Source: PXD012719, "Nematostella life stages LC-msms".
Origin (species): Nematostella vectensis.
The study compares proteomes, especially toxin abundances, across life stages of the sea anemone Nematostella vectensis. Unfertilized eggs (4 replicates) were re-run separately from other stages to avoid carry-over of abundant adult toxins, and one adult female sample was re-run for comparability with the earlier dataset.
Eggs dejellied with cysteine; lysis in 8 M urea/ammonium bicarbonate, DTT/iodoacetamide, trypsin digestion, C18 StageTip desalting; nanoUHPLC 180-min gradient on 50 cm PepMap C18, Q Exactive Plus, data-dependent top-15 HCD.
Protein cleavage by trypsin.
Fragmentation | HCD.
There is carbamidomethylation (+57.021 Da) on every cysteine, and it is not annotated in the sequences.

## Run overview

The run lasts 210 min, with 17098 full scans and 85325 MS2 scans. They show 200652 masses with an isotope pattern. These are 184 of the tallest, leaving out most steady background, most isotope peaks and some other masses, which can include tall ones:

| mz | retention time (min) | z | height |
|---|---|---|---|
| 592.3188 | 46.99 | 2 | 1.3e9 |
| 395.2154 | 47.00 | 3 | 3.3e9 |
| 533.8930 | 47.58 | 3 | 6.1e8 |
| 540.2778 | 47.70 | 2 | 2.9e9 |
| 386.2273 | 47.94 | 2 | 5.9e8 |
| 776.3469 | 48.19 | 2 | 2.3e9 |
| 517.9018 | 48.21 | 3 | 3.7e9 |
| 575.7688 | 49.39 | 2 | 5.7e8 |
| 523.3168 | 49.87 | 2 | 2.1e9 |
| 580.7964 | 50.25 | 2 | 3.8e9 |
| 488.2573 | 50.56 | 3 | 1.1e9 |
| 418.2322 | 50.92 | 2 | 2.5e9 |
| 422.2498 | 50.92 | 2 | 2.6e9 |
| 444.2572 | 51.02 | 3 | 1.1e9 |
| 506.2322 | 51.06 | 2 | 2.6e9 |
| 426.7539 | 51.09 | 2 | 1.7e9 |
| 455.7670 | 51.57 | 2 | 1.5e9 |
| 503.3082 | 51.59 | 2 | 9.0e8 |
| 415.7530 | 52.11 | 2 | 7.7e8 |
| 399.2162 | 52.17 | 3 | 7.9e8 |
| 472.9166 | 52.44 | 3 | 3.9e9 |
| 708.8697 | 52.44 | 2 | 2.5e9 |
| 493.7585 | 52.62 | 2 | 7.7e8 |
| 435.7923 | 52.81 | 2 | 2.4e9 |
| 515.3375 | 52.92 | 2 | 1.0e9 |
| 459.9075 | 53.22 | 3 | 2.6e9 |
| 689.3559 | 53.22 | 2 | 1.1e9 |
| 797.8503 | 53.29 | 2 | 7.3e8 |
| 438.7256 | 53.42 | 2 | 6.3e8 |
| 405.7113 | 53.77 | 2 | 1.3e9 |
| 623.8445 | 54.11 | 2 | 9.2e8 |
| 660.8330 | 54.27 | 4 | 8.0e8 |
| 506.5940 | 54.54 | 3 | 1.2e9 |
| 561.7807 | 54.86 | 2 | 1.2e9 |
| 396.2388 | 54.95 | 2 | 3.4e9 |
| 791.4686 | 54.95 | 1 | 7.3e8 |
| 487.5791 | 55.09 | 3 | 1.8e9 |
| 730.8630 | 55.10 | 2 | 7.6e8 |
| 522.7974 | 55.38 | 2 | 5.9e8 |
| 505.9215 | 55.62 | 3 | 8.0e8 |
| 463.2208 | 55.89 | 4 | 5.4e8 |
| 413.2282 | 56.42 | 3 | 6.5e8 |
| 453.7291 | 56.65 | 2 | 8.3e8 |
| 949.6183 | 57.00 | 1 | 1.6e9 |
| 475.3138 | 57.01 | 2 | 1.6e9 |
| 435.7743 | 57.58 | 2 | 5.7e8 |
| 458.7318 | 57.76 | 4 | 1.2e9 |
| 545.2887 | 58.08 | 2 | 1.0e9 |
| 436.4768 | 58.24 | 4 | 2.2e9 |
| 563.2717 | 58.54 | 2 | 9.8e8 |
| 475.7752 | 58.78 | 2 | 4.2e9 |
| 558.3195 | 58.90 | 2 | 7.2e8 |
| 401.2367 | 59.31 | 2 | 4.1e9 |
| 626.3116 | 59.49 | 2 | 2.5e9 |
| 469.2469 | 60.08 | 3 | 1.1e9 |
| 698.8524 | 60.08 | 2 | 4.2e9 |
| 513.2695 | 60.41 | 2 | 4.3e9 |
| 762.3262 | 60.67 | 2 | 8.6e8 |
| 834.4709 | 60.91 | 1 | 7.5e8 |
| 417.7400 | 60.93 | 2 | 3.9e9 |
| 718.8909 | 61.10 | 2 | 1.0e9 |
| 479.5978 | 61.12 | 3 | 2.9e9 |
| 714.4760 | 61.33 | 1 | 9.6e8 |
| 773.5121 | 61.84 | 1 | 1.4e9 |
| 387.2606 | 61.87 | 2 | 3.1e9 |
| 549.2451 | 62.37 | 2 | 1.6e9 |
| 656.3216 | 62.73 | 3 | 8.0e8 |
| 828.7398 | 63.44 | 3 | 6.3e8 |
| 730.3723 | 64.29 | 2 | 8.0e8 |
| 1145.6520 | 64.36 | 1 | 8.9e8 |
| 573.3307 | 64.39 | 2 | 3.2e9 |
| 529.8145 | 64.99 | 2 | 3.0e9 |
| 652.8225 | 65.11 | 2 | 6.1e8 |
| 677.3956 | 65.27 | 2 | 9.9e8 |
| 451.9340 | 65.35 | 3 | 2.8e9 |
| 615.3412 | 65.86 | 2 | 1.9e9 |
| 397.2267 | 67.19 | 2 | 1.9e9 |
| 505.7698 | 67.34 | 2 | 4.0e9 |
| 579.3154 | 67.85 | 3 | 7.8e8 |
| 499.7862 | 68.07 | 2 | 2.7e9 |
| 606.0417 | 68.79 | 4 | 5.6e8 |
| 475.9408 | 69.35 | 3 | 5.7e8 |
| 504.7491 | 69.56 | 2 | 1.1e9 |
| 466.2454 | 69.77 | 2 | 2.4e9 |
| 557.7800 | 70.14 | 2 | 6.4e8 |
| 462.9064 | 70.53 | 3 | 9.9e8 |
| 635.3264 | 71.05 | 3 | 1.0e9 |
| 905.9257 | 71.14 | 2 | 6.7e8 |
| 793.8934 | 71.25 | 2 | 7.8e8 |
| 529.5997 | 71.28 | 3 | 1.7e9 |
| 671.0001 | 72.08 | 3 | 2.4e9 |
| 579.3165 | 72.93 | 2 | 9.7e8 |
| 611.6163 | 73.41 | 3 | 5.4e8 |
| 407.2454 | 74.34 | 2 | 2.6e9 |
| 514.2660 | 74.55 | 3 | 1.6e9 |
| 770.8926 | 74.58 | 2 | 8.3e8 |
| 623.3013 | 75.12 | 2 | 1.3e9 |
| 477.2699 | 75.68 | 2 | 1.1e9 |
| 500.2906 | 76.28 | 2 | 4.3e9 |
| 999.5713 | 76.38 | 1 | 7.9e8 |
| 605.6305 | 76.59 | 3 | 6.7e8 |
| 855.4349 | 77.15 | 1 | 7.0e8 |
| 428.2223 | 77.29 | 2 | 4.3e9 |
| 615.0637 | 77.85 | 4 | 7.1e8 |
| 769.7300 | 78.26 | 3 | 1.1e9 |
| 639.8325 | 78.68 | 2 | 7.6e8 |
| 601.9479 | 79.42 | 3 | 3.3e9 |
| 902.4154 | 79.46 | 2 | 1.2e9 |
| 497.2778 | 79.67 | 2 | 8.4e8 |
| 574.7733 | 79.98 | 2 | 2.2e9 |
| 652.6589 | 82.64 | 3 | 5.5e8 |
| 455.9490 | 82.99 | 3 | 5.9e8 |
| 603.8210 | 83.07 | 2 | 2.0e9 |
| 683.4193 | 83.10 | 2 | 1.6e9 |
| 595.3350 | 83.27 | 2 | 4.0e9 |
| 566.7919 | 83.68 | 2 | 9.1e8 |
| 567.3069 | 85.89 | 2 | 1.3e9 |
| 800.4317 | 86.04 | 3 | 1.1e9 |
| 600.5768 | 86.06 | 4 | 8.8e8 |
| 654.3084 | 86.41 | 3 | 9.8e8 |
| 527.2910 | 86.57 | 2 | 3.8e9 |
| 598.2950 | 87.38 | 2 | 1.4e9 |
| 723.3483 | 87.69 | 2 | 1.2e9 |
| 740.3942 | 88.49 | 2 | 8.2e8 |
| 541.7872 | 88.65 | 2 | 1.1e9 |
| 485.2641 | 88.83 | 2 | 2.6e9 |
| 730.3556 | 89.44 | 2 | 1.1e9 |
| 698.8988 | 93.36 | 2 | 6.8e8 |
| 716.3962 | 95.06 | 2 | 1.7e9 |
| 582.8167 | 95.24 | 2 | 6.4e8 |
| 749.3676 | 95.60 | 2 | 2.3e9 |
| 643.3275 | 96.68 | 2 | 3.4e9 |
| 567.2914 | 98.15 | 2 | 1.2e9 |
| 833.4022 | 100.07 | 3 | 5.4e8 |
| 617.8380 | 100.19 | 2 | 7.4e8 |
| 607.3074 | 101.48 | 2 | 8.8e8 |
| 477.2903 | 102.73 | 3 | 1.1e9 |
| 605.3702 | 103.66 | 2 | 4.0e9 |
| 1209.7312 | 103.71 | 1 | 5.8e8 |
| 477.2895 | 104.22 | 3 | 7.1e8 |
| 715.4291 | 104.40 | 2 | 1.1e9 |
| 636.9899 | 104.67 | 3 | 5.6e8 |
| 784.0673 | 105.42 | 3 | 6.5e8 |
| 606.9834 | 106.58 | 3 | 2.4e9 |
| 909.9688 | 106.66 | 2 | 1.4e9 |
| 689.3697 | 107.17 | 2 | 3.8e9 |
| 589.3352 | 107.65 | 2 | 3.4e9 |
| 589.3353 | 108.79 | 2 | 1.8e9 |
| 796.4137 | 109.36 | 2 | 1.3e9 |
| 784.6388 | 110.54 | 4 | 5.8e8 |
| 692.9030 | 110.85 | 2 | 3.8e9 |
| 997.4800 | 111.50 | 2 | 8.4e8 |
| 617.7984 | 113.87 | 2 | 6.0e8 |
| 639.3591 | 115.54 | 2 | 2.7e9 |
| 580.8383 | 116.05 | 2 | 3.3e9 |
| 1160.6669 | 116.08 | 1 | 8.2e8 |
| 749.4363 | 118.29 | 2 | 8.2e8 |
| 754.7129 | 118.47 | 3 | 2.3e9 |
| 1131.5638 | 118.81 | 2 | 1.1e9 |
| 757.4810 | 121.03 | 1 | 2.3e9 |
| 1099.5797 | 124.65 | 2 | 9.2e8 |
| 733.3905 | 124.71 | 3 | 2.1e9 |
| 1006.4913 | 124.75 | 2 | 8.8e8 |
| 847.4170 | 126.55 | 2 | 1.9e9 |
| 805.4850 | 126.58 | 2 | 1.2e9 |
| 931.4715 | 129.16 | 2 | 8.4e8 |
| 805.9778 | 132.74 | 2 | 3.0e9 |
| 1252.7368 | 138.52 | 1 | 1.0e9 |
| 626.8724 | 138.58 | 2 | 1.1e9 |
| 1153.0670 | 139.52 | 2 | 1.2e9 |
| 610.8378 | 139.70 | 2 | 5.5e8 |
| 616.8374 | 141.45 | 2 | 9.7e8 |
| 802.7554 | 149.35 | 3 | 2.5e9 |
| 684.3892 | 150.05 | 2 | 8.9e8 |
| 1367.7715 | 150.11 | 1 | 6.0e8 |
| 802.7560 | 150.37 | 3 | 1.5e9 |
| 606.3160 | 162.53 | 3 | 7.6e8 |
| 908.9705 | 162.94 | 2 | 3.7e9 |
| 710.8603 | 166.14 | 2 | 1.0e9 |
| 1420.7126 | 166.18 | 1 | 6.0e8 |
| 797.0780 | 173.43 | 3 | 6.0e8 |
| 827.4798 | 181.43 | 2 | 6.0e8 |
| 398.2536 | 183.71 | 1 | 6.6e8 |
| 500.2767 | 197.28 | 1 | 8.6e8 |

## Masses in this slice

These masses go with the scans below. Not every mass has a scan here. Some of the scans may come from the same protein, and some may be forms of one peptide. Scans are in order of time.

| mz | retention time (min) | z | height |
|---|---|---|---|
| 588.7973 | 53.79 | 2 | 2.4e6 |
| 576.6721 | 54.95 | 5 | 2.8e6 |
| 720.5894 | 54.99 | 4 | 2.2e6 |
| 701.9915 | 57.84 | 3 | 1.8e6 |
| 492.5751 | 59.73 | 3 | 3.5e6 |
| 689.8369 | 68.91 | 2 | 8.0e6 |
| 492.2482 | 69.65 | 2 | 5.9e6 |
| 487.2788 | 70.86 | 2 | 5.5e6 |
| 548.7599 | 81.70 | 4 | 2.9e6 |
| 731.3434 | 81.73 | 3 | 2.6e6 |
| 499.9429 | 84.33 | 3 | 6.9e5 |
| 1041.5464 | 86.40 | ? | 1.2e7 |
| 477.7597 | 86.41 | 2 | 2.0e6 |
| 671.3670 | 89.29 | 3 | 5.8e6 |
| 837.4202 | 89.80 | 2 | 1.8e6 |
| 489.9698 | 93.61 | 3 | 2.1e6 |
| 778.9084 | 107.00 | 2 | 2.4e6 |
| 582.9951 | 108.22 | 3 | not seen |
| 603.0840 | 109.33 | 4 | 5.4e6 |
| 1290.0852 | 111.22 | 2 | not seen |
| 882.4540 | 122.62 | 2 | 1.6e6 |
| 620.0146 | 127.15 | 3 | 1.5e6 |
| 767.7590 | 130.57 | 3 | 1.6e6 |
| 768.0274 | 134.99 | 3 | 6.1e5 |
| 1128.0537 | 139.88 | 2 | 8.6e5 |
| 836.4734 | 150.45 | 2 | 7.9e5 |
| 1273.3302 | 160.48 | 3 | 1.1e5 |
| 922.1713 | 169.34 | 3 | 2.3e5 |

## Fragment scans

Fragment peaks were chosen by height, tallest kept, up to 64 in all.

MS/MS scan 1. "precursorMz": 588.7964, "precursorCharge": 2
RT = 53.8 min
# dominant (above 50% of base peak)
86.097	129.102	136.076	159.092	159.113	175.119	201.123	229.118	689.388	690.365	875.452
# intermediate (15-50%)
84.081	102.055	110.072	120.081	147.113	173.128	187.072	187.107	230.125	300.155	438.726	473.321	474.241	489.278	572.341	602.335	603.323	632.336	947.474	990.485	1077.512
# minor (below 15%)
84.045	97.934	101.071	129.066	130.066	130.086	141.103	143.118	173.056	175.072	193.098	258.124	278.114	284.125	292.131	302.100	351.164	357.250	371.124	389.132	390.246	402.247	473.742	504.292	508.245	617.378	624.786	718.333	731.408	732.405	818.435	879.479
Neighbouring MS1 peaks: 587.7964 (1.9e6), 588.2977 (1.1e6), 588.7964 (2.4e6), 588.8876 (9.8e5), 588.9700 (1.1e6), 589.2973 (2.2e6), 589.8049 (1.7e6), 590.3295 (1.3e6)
Possible identities:
1) VSDGESISNLR (prob. 99%)
Source protein: Ubiquitin carboxyl-terminal hydrolase 7 (NEMVEDRAFT_v1g172482, A7SNG8)
Peaks accounted for: y6 = 689.388, immonium L/I = 86.097, y1 = 175.119, y8 = 875.452, a2 = 159.113, y9 = 990.485, y4 = 489.278, b2 = 187.107, y10 = 1077.512, immonium E = 102.055, y3 = 402.247, int(SDGE) = 389.132, y7 = 818.435, int(DGE) = 302.100, immonium E-H2O = 84.045, b3-H2O = 284.125

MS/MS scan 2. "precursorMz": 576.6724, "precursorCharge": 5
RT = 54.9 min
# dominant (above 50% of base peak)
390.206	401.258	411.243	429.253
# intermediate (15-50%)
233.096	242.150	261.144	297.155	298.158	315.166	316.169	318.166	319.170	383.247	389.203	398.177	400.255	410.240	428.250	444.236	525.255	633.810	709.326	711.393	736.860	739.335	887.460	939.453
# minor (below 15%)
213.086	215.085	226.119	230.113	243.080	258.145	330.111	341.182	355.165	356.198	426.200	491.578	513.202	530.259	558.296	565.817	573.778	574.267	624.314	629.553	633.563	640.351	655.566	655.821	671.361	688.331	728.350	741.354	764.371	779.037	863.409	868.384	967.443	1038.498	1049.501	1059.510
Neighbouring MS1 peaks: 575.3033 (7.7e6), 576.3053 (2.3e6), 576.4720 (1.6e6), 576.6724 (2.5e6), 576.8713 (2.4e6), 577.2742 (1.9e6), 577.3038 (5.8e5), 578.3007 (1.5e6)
Possible identities:
1) EMSPVNDFKDKDPPTQPDKPVDAGNH picked at isotope +1 (prob. 85%)
Source protein: MICOS complex subunit MIC10 (NEMVEDRAFT_v1g211075, A7SEL8)
Peaks accounted for: y10^2 = 525.255, y7 = 709.326, y14^2 = 736.860, y4 = 398.177, a2 = 233.096, y14^3 = 491.578, y5 = 513.202, y14-NH3^2 = 728.350, y21^3 = 779.037, y13^2 = 688.331, y10 = 1049.501, b2-H2O = 243.080, b3-H2O = 330.111, y7^2 = 355.165

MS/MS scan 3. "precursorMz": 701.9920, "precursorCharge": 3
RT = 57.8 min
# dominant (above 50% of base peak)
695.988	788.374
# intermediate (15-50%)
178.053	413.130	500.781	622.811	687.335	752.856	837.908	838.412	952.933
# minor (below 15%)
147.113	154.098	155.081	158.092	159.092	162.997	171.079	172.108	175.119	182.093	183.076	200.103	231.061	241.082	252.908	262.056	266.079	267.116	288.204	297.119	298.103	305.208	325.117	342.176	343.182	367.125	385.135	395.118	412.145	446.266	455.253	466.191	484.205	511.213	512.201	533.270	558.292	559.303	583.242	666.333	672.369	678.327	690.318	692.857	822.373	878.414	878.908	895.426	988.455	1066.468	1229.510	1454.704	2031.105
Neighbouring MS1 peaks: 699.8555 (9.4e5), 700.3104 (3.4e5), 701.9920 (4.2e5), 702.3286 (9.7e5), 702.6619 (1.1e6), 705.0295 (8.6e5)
Possible identities:
1) QADDVAMEEDTARPEGTIR (prob. 99%)
Source protein: Ubiquitin carboxyl-terminal hydrolase 7 (NEMVEDRAFT_v1g172482, A7SNG8)
Peaks accounted for: y14^2 = 788.374, parent-H2O^3 = 695.988, y13^2 = 752.856, b4-NH3 = 413.130, y17^2 = 952.933, y12^2 = 687.335, y9^2 = 500.781, y15^2 isotope = 838.412, y11^2 = 622.811, y15^2 = 837.908, b5-NH3 = 512.201, y18^2 = 988.455, y1 = 175.119, y16^2 = 895.426, b4-H2O = 412.145, y10^2 = 558.292, y6 = 672.369, a2 = 172.108, b3-NH3 = 298.103, b6-NH3 = 583.242, b2 = 200.103, y4 = 446.266, b3-H2O = 297.119, b2-H2O = 182.093, y2 = 288.204, b2-NH3 = 183.076, y12-H2O^2 = 678.327, int(DD) = 231.061, b5-H2O = 511.213, y1-NH3 = 158.092

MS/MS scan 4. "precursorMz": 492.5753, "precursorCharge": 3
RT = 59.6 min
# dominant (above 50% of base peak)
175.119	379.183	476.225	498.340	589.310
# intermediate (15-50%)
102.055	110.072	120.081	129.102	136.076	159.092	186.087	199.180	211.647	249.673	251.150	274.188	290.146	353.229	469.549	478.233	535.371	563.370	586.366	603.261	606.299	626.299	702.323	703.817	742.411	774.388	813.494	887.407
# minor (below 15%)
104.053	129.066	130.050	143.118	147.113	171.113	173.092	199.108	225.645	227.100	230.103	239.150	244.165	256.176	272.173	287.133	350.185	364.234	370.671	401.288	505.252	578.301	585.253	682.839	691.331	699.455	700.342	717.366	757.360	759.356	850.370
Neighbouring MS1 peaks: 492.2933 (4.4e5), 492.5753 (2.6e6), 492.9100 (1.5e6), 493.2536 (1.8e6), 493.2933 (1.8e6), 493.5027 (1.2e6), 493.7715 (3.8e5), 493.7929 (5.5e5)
Possible identities:
1) KSEEEVGQIWDR (prob. 99%)
Source protein: MICOS complex subunit MIC10 (NEMVEDRAFT_v1g211075, A7SEL8)
Peaks accounted for: y3 = 476.225, y6-NH3^2 = 379.183, y1 = 175.119, y4 = 589.310, b5 = 603.261, immonium E = 102.055, immonium W = 159.092, y6 = 774.388, y2 = 290.146, b8 = 887.407, b2-NH3 = 199.108, y6-NH3 = 757.360, b3^2 = 173.092, y3-NH3^2 = 230.103, b5-H2O = 585.253, b7 = 759.356, y5 = 717.366, y5-NH3 = 700.342, y5-H2O^2 = 350.185
Probable co-eluting peptide: SRFNTEDEPLLR/3 at m/z 492.92, with y3 = 401.288, y4 = 498.340, b4 = 505.252, b5 = 606.299, y6 = 742.411, b7 = 850.370

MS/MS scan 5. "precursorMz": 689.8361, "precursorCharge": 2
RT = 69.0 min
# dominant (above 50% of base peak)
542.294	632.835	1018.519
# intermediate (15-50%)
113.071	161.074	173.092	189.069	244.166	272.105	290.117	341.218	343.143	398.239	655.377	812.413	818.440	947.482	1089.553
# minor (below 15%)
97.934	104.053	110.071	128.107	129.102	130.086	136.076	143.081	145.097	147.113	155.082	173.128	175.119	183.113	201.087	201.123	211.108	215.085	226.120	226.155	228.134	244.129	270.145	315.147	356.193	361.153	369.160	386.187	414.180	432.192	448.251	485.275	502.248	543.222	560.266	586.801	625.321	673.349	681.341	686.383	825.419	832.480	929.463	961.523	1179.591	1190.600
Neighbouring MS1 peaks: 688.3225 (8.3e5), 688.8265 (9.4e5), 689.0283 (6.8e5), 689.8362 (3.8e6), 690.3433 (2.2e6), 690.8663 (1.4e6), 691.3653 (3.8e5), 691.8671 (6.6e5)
Possible identities:
1) GMTAAEYIGSGPPK (prob. 99%)
Source protein: Phosphatidylethanolamine-binding protein 1 (NEMVEDRAFT_v1g127212, A7SQ87)
Peaks accounted for: y10 = 1018.519, y6 = 542.294, y9 = 947.482, y3 = 341.218, y8 = 818.440, b3-H2O = 272.105, y7 = 655.377, b2 = 189.069, y2 = 244.166, b3 = 290.117, b4-H2O = 343.143, y11 = 1089.553, a2 = 161.074, y4 = 398.239, int(TA) = 173.092, y1-H2O = 129.102, y5 = 485.275, y12 = 1190.600, int(TA-CO) = 145.097, int(GP) = 155.082, y1 = 147.113, int(TAA-H2O) = 226.120, b5-H2O = 414.180, y2-H2O = 226.155, immonium Y = 136.076, b5 = 432.192, immonium M = 104.053, int(AA) = 143.081, int(TAA) = 244.129, int(AE) = 201.087, b4 = 361.153, b6-H2O = 543.222, y12-H2O^2 = 586.801, y1-NH3 = 130.086

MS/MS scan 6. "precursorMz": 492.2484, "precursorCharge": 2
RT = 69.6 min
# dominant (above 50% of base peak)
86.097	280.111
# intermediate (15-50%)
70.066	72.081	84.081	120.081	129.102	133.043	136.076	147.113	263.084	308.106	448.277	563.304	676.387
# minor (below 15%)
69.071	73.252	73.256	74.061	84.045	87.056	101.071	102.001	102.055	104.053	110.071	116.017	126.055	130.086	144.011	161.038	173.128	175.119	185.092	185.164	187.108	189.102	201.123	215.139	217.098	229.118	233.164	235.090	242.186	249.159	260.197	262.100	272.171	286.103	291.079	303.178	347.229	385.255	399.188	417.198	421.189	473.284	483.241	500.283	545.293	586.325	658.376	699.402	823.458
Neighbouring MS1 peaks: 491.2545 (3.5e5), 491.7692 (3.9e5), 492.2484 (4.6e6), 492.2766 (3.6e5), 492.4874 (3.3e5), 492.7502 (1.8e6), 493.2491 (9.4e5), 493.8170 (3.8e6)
Possible identities:
1) CFIDTSIK (prob. 99%)
Source protein: MICOS complex subunit MIC10 (NEMVEDRAFT_v1g211075, A7SEL8)
Peaks accounted for: a2 = 280.111, immonium L/I = 86.097, y6 = 676.387, a1 = 133.043, immonium F = 120.081, y1 = 147.113, y1-H2O = 129.102, y5 = 563.304, b2 = 308.106, y4 = 448.277, immonium K-NH3 = 84.081, y1-NH3 = 130.086, y7 = 823.458, parent-H2O^2 = 483.241, y2 = 260.197, y3 = 347.229, immonium T = 74.061, int(IDTS) = 417.198, int(ID) = 229.118, int(SI-CO) = 173.128, b3 = 421.189, y6-H2O = 658.376, y5-H2O = 545.293, int(SI) = 201.123, y2-H2O = 242.186

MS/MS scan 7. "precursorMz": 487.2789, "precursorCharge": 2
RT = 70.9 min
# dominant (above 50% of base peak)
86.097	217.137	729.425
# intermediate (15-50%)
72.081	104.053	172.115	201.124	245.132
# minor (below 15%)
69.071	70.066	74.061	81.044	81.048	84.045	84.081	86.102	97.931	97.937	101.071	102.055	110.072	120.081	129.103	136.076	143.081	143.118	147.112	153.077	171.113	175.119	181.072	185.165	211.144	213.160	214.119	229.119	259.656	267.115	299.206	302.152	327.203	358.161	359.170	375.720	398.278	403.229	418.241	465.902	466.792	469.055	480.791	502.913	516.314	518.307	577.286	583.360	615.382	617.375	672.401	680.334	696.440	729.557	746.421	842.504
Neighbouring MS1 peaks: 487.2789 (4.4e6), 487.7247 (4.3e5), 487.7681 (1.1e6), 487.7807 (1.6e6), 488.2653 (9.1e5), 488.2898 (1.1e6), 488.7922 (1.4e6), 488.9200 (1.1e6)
Possible identities:
1) MIGGVLVER (prob. 99%)
Source protein: Prefoldin subunit 2 (NEMVEDRAFT_v1g148111, A7T6Q6)
Peaks accounted for: a2 = 217.137, y7 = 729.425, immonium L/I = 86.097, immonium M = 104.053, immonium V = 72.081, b2 = 245.132, int(VE-CO) = 201.124, y1 = 175.119, int(VE) = 229.119, y4 = 516.314, y6 = 672.401, int(VL-CO) = 185.165, immonium E = 102.055, y8 = 842.504, y3 = 403.229, immonium E-H2O = 84.045, int(IG-CO) = 143.118, y5 = 615.382, int(GGV) = 214.119, int(IG) = 171.113, int(VL) = 213.160, int(IGGV) = 327.203, b3 = 302.152, b4 = 359.170

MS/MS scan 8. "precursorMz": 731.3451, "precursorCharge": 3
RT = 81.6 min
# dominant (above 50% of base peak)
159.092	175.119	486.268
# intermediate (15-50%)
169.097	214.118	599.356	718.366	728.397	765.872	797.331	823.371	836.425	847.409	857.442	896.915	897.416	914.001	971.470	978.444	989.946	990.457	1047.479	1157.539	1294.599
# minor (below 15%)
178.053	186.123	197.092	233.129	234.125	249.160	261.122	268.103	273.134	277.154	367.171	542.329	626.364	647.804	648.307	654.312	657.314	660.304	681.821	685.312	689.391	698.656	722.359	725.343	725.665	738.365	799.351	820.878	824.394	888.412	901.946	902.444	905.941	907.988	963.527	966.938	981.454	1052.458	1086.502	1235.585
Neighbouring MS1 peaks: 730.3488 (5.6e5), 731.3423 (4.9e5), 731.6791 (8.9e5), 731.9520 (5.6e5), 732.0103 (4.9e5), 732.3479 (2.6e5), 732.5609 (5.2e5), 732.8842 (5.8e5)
Possible identities:
1) VNWFDHVHADNEEIPVDR (prob. 99%)
Source protein: Uncharacterized protein (NEMVEDRAFT_v1g232296, A7RUV4)
Peaks accounted for: y4 = 486.268, immonium W = 159.092, y1 = 175.119, b2 = 214.118, y15^2 isotope = 897.416, y6 = 728.397, y16^2 = 989.946, y5 = 599.356, y15^2 = 896.915, y11 = 1294.599, b13^2 = 797.331, y10 = 1157.539, y14^2 = 823.371, y13^2 = 765.872, y8 = 971.470, y7 = 857.442, b2-NH3 = 197.092, parent-H2O^3 = 725.343, y16-NH3^2 = 981.454, a2 = 186.123, y11^2 isotope = 648.307, y11^2 = 647.804, y9 = 1086.502, y15-NH3^2 = 888.412, parent-NH3^3 = 725.665, y16^3 = 660.304, b6 = 799.351

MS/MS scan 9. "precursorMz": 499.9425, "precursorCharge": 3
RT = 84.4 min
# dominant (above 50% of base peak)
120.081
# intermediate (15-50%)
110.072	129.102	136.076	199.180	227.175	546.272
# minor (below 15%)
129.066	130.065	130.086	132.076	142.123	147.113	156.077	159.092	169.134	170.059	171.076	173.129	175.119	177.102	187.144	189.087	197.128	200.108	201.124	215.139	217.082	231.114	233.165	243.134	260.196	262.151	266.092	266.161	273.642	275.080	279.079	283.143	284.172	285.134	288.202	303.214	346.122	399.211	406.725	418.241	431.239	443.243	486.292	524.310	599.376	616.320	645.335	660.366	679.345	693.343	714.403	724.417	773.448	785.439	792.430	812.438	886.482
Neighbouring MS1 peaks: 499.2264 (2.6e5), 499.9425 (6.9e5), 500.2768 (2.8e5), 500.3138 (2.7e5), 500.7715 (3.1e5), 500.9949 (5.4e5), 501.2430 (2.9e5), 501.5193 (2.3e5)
Possible identities:
1) TDEILIPVAHFNK picked at isotope +1 (prob. 65%)
Source protein: Ubiquitin carboxyl-terminal hydrolase 7 (NEMVEDRAFT_v1g172482, A7SNG8), if the peptide is right
Peaks accounted for: immonium F = 120.081, immonium H = 110.072, y1-H2O = 129.102, y7 = 812.438, b2 = 217.082, y1 = 147.113, y7^2 = 406.725, y1-NH3 = 130.086, b3 = 346.122, a2 = 189.087, y5 = 616.320

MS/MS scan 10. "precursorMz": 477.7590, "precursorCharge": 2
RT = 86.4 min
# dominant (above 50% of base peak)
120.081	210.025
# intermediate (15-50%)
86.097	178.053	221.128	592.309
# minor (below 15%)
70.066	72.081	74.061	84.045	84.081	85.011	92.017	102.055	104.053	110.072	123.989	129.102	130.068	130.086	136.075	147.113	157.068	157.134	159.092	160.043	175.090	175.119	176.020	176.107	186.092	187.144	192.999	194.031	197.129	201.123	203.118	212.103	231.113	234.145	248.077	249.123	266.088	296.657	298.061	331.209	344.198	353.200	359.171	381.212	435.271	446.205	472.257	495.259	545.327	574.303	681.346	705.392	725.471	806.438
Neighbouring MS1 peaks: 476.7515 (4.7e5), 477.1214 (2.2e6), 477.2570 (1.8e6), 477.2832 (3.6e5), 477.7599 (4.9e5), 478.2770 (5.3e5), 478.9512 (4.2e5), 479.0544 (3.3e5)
Possible identities:
1) FTLPNFSK picked at isotope +1 (prob. 99%)
Source protein: Ubiquitin carboxyl-terminal hydrolase 7 (NEMVEDRAFT_v1g172482, A7SNG8)
Peaks accounted for: immonium F = 120.081, immonium L/I = 86.097, y5 = 592.309, a2 = 221.128, b2-H2O = 231.113, b2 = 249.123, y6 = 705.392, immonium P = 70.066, int(PN) = 212.103, int(PNF) = 359.171, y3 = 381.212, y1-H2O = 129.102, y1 = 147.113, immonium T = 74.061, immonium K-NH3 = 84.081, y7 = 806.438, b3-H2O = 344.198, y5^2 = 296.657, y2 = 234.145, y5-H2O = 574.303, y1-NH3 = 130.086, y4 = 495.259, int(PNFS) = 446.205, y6^2 = 353.200, int(LPNF) = 472.257

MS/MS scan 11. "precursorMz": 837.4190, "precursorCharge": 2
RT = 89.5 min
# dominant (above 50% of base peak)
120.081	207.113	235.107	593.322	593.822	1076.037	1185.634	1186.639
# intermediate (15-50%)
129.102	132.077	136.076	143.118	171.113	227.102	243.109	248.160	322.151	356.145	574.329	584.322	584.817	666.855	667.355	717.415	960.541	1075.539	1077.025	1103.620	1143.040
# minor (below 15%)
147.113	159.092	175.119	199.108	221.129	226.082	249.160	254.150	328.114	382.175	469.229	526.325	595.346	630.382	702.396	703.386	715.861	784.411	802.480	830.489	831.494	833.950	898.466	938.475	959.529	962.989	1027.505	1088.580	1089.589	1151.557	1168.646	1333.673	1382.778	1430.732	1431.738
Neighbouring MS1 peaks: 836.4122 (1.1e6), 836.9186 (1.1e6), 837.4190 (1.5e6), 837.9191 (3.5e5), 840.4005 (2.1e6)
Possible identities:
1) NQPDDPGFTVVLSQR picked at isotope +1 (prob. 70%)
Source protein: Ubiquitin carboxyl-terminal hydrolase 7 (NEMVEDRAFT_v1g172482, A7SNG8), if the peptide is right
Peaks accounted for: immonium F = 120.081, b3-H2O = 322.151, y10 = 1103.620, b2 = 243.109, y13 isotope = 1431.738, y1 = 175.119, y13 = 1430.732, b2-NH3 = 226.082, y7 = 802.480, y12 = 1333.673, y13^2 = 715.861

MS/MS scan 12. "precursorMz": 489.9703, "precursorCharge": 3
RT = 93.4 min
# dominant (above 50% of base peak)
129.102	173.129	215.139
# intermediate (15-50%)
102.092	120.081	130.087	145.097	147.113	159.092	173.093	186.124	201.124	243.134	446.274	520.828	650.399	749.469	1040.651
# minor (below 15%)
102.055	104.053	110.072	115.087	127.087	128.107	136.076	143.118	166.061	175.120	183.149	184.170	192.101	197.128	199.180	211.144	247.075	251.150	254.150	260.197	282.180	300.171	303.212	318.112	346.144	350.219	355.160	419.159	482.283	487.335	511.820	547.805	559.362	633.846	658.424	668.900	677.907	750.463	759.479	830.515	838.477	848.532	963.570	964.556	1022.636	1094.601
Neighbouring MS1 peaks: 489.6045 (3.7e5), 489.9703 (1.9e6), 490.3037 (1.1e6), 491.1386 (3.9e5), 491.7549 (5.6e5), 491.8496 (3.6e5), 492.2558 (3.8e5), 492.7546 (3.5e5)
Possible identities:
1) LEGKPLATVLWLK (prob. 99%)
Source protein: Ig-like domain-containing protein (NEMVEDRAFT_v1g50586, A7RT26)
Peaks accounted for: y1-H2O = 129.102, a2 = 215.139, y9 = 1040.651, b2 = 243.134, y1 = 147.113, y9^2 = 520.828, immonium W = 159.092, y1-NH3 = 130.087, y3 = 446.274, y4 = 559.362, y7 = 830.515, y12-H2O^2 = 668.900, y2 = 260.197, y6 = 759.479, immonium E = 102.055, y5 = 658.424, b10^2 = 511.820, b5-H2O^2 = 254.150, int(PLA) = 282.180, y12^2 = 677.907, b10 = 1022.636

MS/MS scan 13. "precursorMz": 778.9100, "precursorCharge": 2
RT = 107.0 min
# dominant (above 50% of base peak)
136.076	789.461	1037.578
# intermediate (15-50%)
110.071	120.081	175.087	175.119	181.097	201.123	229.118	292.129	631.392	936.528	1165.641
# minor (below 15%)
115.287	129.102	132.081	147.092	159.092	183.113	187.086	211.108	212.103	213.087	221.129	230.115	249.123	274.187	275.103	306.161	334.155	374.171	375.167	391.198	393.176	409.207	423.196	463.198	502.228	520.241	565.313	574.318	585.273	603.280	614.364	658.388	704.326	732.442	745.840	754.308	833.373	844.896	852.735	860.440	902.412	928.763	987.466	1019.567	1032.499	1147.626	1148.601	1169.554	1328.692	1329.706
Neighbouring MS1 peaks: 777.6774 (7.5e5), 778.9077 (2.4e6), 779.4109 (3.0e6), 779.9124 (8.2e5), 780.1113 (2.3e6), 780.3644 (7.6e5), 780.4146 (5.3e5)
Possible identities:
1) EVYQTFGTPFLVR (prob. 99%)
Source protein: Ubiquitin carboxyl-terminal hydrolase 7 (NEMVEDRAFT_v1g172482, A7SNG8)
Peaks accounted for: immonium Y = 136.076, y7 = 789.461, y9 = 1037.578, a2 = 201.123, y5 = 631.392, y8 = 936.528, int(YQ) = 292.129, b2 = 229.118, immonium F = 120.081, y1 = 175.119, y10 = 1165.641, int(YQT-H2O) = 375.167, int(QT-H2O) = 212.103, b3-H2O = 374.171, b2-H2O = 211.108, y6 = 732.442, int(YQT) = 393.176, int(TF-CO) = 221.129, y11 isotope = 1329.706, b5-H2O = 603.280, y10-NH3 = 1148.601, y11 = 1328.692, y2 = 274.187, int(QT) = 230.115, y10-H2O^2 = 574.318, int(VYQ) = 391.198, int(TF) = 249.123, b4 = 520.241, y9-H2O = 1019.567, y5-NH3 = 614.364, y10-H2O = 1147.626, b4-H2O = 502.228

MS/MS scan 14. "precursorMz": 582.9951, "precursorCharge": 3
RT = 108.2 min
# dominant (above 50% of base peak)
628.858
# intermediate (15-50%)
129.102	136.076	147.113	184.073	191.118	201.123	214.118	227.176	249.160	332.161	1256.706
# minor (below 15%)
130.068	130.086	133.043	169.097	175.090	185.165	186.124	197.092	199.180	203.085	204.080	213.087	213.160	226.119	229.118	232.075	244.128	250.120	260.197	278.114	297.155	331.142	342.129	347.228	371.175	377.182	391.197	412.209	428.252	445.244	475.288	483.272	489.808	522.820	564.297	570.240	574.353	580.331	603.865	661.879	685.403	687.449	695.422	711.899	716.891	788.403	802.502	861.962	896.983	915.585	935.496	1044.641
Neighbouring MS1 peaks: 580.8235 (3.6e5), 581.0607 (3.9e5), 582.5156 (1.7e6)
Possible identities:
1) VNYLPDELDKVISIK picked at isotope +1 (prob. 99%)
Source protein: Ubiquitin carboxyl-terminal hydrolase 7 (NEMVEDRAFT_v1g172482, A7SNG8)
Peaks accounted for: y11^2 = 628.858, y1-H2O = 129.102, b2 = 214.118, immonium Y = 136.076, y1 = 147.113, y11 = 1256.706, y12^2 = 685.403, y1-NH3 = 130.086, y2 = 260.197, b3 = 377.182, b2-NH3 = 197.092, int(PDE) = 342.129, int(NYL) = 391.197, y9^2 = 522.820, y7 = 802.502, y3 = 347.228, a2 = 186.124, y8 = 915.585, y10^2 = 580.331, y9 = 1044.641, int(PDELD) = 570.240

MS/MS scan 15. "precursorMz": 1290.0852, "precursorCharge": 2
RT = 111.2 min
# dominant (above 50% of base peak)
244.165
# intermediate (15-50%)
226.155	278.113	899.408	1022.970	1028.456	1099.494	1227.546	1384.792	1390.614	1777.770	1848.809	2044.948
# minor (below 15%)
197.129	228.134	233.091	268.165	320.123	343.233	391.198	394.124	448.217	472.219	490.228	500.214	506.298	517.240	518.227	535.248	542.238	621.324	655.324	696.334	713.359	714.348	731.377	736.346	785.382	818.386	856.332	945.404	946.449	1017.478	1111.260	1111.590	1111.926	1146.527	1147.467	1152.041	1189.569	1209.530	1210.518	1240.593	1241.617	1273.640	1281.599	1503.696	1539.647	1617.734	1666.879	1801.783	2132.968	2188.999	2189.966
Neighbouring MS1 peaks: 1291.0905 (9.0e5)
Possible identities:
1) YNLGSPVACNLYQAEYDDYVPK (prob. 90%)
Source protein: Phosphatidylethanolamine-binding protein 1 (NEMVEDRAFT_v1g127212, A7SQ87)
Peaks accounted for: y2 = 244.165, y15 = 1848.809, b2 = 278.113, y17 = 2044.948, y11 = 1390.614, y9 = 1099.494, y17^2 = 1022.970, y8 = 1028.456, y14 = 1777.770, y10 = 1227.546, y2-H2O = 226.155, y7 = 899.408, y3 = 343.233, y13 = 1617.734, y5 = 621.324, b7-NH3 = 714.348, int(PVACNL) = 655.324, y6 = 736.346, y12 = 1503.696, y4 = 506.298, b3 = 391.198, b5 = 535.248, b7 = 731.377, b5-NH3 = 518.227, int(PV) = 197.129, y10-NH3 = 1210.518, b7-H2O = 713.359, b5-H2O = 517.240, b11 = 1189.569, int(NL) = 228.134, int(YDD) = 394.124, int(PVA) = 268.165, y19 = 2188.999, b8-NH3 = 785.382, int(PVACN) = 542.238, y10-H2O = 1209.530, b4 = 448.217, b9-NH3 = 945.404

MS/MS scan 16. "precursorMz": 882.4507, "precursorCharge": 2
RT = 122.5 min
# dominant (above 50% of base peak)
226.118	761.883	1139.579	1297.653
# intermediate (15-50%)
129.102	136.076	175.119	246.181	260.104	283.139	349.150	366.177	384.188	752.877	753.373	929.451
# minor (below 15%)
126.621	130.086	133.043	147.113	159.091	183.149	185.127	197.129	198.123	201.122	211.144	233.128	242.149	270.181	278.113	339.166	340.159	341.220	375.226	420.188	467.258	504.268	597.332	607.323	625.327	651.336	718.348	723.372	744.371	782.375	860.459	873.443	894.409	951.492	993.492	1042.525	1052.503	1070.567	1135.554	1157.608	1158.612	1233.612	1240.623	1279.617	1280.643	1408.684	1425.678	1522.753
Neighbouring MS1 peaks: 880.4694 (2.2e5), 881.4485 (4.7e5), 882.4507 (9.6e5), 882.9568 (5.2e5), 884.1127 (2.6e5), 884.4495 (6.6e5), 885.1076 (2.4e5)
Possible identities:
1) AGLPQGTPLFMFEEVK (prob. 90%)
Source protein: Ubiquitin carboxyl-terminal hydrolase 7 (NEMVEDRAFT_v1g172482, A7SNG8)
Peaks accounted for: y9 = 1139.579, int(PQ) = 226.118, y13^2 = 761.883, y11 = 1297.653, y13-NH3^2 = 753.373, int(PQGT) = 384.188, y1-H2O = 129.102, y13-H2O^2 = 752.877, int(PQG) = 283.139, y2 = 246.181, y7 = 929.451, y1 = 147.113, y5 = 651.336, int(PQ-CO) = 198.123, y6 = 782.375, y10 = 1240.623, y4 = 504.268, y13 = 1522.753, a7 = 597.332, y1-NH3 = 130.086, y12-NH3 = 1408.684, y11-H2O = 1279.617, b3 = 242.149, b7 = 625.327, b7-H2O = 607.323, parent-H2O^2 = 873.443, int(LP-CO) = 183.149, int(LP) = 211.144, b5 = 467.258, y11-NH3 = 1280.643, y3 = 375.226, y8 = 1042.525

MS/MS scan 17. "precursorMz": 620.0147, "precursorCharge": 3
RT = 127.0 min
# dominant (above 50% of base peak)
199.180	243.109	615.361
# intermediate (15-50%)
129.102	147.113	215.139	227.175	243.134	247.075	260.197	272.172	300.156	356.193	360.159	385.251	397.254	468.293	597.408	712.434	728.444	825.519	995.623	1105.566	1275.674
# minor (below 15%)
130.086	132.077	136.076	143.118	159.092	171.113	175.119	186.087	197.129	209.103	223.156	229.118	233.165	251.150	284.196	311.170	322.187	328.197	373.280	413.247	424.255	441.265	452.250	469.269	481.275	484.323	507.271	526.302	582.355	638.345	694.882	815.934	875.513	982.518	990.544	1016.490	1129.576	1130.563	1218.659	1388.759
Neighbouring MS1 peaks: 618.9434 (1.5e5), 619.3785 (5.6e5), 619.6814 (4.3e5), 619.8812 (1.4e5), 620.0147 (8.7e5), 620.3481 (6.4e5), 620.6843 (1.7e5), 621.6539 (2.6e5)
Possible identities: unassigned
Several fragments fit a peptide of similar m/z: LEGLIDLVIPR/2 at m/z 619.38, with y1 = 175.119, b2 = 243.134, y2 = 272.172, b3 = 300.156, y4 = 484.323, y5 = 597.408, y6 = 712.434, y7 = 825.519, y9 = 995.623

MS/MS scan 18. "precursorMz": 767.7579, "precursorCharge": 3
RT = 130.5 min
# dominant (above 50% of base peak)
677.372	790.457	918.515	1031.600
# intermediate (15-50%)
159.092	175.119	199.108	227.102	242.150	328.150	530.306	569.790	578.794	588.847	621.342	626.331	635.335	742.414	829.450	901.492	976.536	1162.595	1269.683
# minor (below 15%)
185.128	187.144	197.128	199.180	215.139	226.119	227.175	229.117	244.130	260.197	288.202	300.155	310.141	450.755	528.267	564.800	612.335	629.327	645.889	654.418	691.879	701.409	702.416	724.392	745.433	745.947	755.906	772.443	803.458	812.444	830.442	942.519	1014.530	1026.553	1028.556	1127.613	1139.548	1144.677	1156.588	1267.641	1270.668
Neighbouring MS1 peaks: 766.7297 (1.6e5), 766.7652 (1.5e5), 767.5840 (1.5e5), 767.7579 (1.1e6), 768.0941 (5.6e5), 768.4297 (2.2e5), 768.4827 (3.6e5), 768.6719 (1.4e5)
Possible identities:
1) AADKDKLSPETILQLFNQLR picked at isotope +1 (prob. 99%)
Source protein: Prefoldin subunit 2 (NEMVEDRAFT_v1g148111, A7T6Q6)
Peaks accounted for: y7 = 918.515, y5 = 677.372, y6 = 790.457, y8 = 1031.600, y4 = 530.306, b12-H2O^2 = 626.331, int(PE) = 227.102, b11^2 = 578.794, y1 = 175.119, b8 = 829.450, y7-NH3 = 901.492, b12^2 = 635.335, int(LQ) = 242.150, b11-H2O^2 = 569.790, int(PET) = 328.150, b7 = 742.414, b12 = 1269.683, int(PE-CO) = 199.108, int(IL-CO) = 199.180, b14^2 = 755.906, b13^2 = 691.879, int(TI-CO) = 187.144, b7-H2O = 724.392, int(IL) = 227.175, b6 = 629.327, b15-H2O^2 = 803.458, y9 = 1144.677, int(PET-H2O) = 310.141, b15^2 = 812.444, b11-NH3 = 1139.548, b11 = 1156.588, y2 = 288.202, b10^2 = 528.267, int(DK) = 244.130, int(TI-H2O) = 197.128, int(TI) = 215.139

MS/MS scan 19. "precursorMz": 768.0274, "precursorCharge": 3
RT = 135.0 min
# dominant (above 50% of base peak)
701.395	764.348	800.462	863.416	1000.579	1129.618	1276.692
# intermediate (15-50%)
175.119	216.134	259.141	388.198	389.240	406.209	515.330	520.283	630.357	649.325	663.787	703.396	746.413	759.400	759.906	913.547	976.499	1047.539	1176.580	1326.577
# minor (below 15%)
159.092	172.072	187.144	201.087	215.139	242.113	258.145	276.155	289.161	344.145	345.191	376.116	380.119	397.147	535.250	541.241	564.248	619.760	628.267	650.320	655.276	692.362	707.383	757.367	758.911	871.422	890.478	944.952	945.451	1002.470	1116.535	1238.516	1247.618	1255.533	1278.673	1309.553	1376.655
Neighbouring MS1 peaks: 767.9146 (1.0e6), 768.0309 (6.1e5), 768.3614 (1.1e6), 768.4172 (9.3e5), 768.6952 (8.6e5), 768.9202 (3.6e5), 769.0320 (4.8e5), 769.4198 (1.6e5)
Possible identities:
1) AGGNNFLDHEAEAIVDEMLEK (prob. 99%)
Source protein: EF-hand domain-containing protein (NEMVEDRAFT_v1g245530, A7SIS2)
Peaks accounted for: y7 = 863.416, y6 = 764.348, y8 = 976.499, y9 = 1047.539, y5 = 649.325, b13 = 1326.577, b13^2 = 663.787, y4 = 520.283, y3 = 389.240, y10 = 1176.580, b5-NH3 = 397.147, y2-H2O = 258.145, b12^2 = 628.267, y16^2 isotope = 945.451, y2 = 276.155, b12 = 1255.533, b13-NH3^2 = 655.276, b12-NH3^2 = 619.760, int(VDE) = 344.145, y11 = 1247.618, y16^2 = 944.952, y13^2 = 757.367, b12-NH3 = 1238.516, y15^2 = 871.422, b13-NH3 = 1309.553, int(DEM) = 376.116, y12 = 1376.655

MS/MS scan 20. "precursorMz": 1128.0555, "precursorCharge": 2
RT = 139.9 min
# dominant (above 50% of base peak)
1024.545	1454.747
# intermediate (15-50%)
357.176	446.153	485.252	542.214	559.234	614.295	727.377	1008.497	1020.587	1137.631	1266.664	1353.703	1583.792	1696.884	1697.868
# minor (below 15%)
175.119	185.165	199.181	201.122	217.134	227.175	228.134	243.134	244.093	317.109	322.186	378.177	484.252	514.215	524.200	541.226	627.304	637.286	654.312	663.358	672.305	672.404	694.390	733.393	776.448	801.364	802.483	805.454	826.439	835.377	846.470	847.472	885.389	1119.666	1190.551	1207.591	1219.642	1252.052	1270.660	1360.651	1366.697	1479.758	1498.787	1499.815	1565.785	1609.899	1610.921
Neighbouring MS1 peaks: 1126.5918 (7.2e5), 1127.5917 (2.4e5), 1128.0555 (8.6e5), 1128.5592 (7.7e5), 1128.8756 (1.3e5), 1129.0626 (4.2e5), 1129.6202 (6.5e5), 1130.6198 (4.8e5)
Possible identities:
1) SDNELLETSELPTVIEYFR (prob. 99%)
Source protein: Ubiquitin carboxyl-terminal hydrolase 7 (NEMVEDRAFT_v1g172482, A7SNG8)
Peaks accounted for: y8 = 1024.545, y12 = 1454.747, y13 = 1583.792, y9 = 1137.631, y11 = 1353.703, y10 = 1266.664, b4 = 446.153, y14 = 1696.884, b5 = 559.234, y3 = 485.252, y5 = 727.377, y4 = 614.295, int(NEL) = 357.176, b5-NH3 = 542.214, y13-H2O = 1565.785, y1 = 175.119, int(LL) = 227.175, int(NE) = 244.093, b3 = 317.109, int(LL-CO) = 199.181, y6 = 826.439, int(EL) = 243.134, y2 = 322.186, int(TV) = 201.122, b8-NH3 = 885.389, b7 = 801.364, b5-H2O = 541.226, b6-H2O = 654.312

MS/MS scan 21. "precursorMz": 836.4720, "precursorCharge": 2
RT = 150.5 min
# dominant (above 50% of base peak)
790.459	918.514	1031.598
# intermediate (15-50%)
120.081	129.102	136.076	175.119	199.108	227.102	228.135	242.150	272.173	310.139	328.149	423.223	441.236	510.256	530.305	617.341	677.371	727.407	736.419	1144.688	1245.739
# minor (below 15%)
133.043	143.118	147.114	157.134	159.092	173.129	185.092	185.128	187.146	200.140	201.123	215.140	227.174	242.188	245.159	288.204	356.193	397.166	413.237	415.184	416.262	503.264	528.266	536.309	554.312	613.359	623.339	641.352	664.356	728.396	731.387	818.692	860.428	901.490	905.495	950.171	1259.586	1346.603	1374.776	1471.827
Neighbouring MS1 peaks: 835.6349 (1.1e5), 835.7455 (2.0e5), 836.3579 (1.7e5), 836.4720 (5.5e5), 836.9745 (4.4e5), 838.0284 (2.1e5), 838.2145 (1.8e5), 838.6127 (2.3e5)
Possible identities:
1) LSPETILQLFNQLR (prob. 99%)
Source protein: Prefoldin subunit 2 (NEMVEDRAFT_v1g148111, A7T6Q6)
Peaks accounted for: y8 = 1031.598, y7 = 918.514, y6 = 790.459, y5 = 677.371, immonium F = 120.081, int(PET) = 328.149, int(PE) = 227.102, y12^2 = 736.419, y1 = 175.119, y10 = 1245.739, y4 = 530.305, int(PET-H2O) = 310.139, int(PE-CO) = 199.108, int(PETI) = 441.236, int(LQ) = 242.150, y9 = 1144.688, y12-H2O^2 = 727.407, b5-H2O = 510.256, a2 = 173.129, b6-H2O = 623.339, int(TI-CO) = 187.146, y3 = 416.262, b2 = 201.123, int(NQL) = 356.193, y11 = 1374.776, b5 = 528.266, y12 = 1471.827, y2 = 288.204, int(TI) = 215.140, int(QLFN) = 503.264, b6 = 641.352, int(SP) = 185.092, y7-NH3 = 901.490, int(SPET) = 415.184, int(IL) = 227.174, a6 = 613.359

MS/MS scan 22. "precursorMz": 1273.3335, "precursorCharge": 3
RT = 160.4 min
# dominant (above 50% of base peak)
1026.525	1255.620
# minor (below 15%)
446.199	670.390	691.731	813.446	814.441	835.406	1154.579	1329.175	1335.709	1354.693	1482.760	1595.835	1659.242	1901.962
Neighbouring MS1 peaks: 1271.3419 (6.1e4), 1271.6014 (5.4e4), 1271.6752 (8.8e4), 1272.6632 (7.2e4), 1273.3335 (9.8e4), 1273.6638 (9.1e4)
Possible identities:
1) LEFPSFNPNSFKPGLLFDAVLQVTQPDGSPLSPTR picked at isotope +2 (prob. 85%)
Source protein: NACHT domain-containing protein (NEMVEDRAFT_v1g217272, A7STJ6)
Peaks accounted for: y10 = 1026.525, y12 = 1255.620, y8 = 814.441, y15 = 1595.835, y14 = 1482.760, y13 = 1354.693, y6 = 670.390, y11 = 1154.579, b7 = 835.406

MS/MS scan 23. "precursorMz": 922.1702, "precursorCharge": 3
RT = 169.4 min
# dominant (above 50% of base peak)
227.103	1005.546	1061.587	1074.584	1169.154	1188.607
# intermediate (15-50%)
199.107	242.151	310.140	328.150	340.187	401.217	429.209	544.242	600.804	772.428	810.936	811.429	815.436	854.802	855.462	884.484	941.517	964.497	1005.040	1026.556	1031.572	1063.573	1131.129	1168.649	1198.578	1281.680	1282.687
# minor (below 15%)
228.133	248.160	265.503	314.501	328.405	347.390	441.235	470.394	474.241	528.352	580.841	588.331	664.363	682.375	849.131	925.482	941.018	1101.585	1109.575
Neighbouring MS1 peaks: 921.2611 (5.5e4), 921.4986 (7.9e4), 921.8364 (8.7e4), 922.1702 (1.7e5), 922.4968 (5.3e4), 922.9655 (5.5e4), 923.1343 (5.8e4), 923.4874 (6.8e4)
Possible identities:
1) LSPETILQLFNQLRQEYTNIITK picked at isotope +2 (prob. 90%)
Source protein: Prefoldin subunit 2 (NEMVEDRAFT_v1g148111, A7T6Q6)
Peaks accounted for: y16^2 isotope = 1005.546, y19^2 isotope = 1169.154, y17^2 = 1061.587, y16^2 = 1005.040, y21^3 = 854.802, y15^2 isotope = 941.517, y14^2 = 884.484, y19^2 = 1168.649, y8-NH3 = 964.497, y21^2 = 1281.680, y13^2 = 810.936, y15^2 = 941.018, y9 = 1109.575, y2 = 248.160

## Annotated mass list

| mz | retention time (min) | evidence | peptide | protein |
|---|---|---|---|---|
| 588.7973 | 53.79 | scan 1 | VSDGESISNLR | Ubiquitin carboxyl-terminal hydrolase 7 (A7SNG8) |
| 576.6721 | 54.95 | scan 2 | EMSPVNDFKDKDPPTQPDKPVDAGNH picked at isotope +1 | MICOS complex subunit MIC10 (A7SEL8) |
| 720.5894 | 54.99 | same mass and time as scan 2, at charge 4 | EMSPVNDFKDKDPPTQPDKPVDAGNH picked at isotope +1 | MICOS complex subunit MIC10 (A7SEL8) |
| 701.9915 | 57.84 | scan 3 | QADDVAMEEDTARPEGTIR | Ubiquitin carboxyl-terminal hydrolase 7 (A7SNG8) |
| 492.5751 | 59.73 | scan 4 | KSEEEVGQIWDR | MICOS complex subunit MIC10 (A7SEL8) |
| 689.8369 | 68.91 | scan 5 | GMTAAEYIGSGPPK | Phosphatidylethanolamine-binding protein 1 (A7SQ87) |
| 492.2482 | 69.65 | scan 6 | CFIDTSIK | MICOS complex subunit MIC10 (A7SEL8) |
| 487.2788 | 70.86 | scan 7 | MIGGVLVER | Prefoldin subunit 2 (A7T6Q6) |
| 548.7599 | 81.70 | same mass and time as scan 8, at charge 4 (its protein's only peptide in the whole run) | VNWFDHVHADNEEIPVDR | Uncharacterized protein (A7RUV4) (rests on one peptide) |
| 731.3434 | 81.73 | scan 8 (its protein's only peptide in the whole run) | VNWFDHVHADNEEIPVDR | Uncharacterized protein (A7RUV4) (rests on one peptide) |
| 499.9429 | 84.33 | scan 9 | TDEILIPVAHFNK picked at isotope +1 (uncertain) | Ubiquitin carboxyl-terminal hydrolase 7 (A7SNG8), if the peptide is right |
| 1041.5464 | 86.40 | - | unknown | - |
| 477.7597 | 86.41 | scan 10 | FTLPNFSK picked at isotope +1 | Ubiquitin carboxyl-terminal hydrolase 7 (A7SNG8) |
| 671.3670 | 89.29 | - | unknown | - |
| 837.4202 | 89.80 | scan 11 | NQPDDPGFTVVLSQR picked at isotope +1 (uncertain) | Ubiquitin carboxyl-terminal hydrolase 7 (A7SNG8), if the peptide is right |
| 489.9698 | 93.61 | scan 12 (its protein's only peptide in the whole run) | LEGKPLATVLWLK | Ig-like domain-containing protein (A7RT26) (rests on one peptide) |
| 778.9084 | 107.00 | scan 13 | EVYQTFGTPFLVR | Ubiquitin carboxyl-terminal hydrolase 7 (A7SNG8) |
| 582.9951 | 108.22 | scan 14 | VNYLPDELDKVISIK picked at isotope +1 | Ubiquitin carboxyl-terminal hydrolase 7 (A7SNG8) |
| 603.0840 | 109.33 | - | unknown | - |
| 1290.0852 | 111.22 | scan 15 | YNLGSPVACNLYQAEYDDYVPK | Phosphatidylethanolamine-binding protein 1 (A7SQ87) |
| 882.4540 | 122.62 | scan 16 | AGLPQGTPLFMFEEVK | Ubiquitin carboxyl-terminal hydrolase 7 (A7SNG8) |
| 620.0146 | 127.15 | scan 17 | unknown | - |
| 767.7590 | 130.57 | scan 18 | AADKDKLSPETILQLFNQLR picked at isotope +1 | Prefoldin subunit 2 (A7T6Q6) |
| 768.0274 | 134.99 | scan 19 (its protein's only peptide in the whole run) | AGGNNFLDHEAEAIVDEMLEK | EF-hand domain-containing protein (A7SIS2) (rests on one peptide) |
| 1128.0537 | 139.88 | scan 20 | SDNELLETSELPTVIEYFR | Ubiquitin carboxyl-terminal hydrolase 7 (A7SNG8) |
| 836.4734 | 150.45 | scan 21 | LSPETILQLFNQLR | Prefoldin subunit 2 (A7T6Q6) |
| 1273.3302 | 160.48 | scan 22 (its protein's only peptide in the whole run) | LEFPSFNPNSFKPGLLFDAVLQVTQPDGSPLSPTR picked at isotope +2 | NACHT domain-containing protein (A7STJ6) (rests on one peptide) |
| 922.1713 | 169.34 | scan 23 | LSPETILQLFNQLRQEYTNIITK picked at isotope +2 | Prefoldin subunit 2 (A7T6Q6) |

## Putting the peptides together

- Scans 1, 3, 10, 13, 14, 16 and 20: 7 peptides of Ubiquitin carboxyl-terminal hydrolase 7 (NEMVEDRAFT_v1g172482, A7SNG8). These scans cover residues 36-62, 703-718, 750-768, 975-998 and 1025-1039 of its 1082 residues. Scans 9 and 11 may belong here too.
- Scans 2, 4 and 6: 3 peptides of MICOS complex subunit MIC10 (NEMVEDRAFT_v1g211075, A7SEL8). These scans cover residues 6-25 and 118-143 of its 143 residues.
- Scans 5 and 15: 2 peptides of Phosphatidylethanolamine-binding protein 1 (NEMVEDRAFT_v1g127212, A7SQ87). These scans cover residues 54-67 and 111-132 of its 138 residues.
- Scans 7, 18, 21 and 23: 4 peptides of Prefoldin subunit 2 (NEMVEDRAFT_v1g148111, A7T6Q6). These scans cover residues 10-38 and 68-76 of its 89 residues.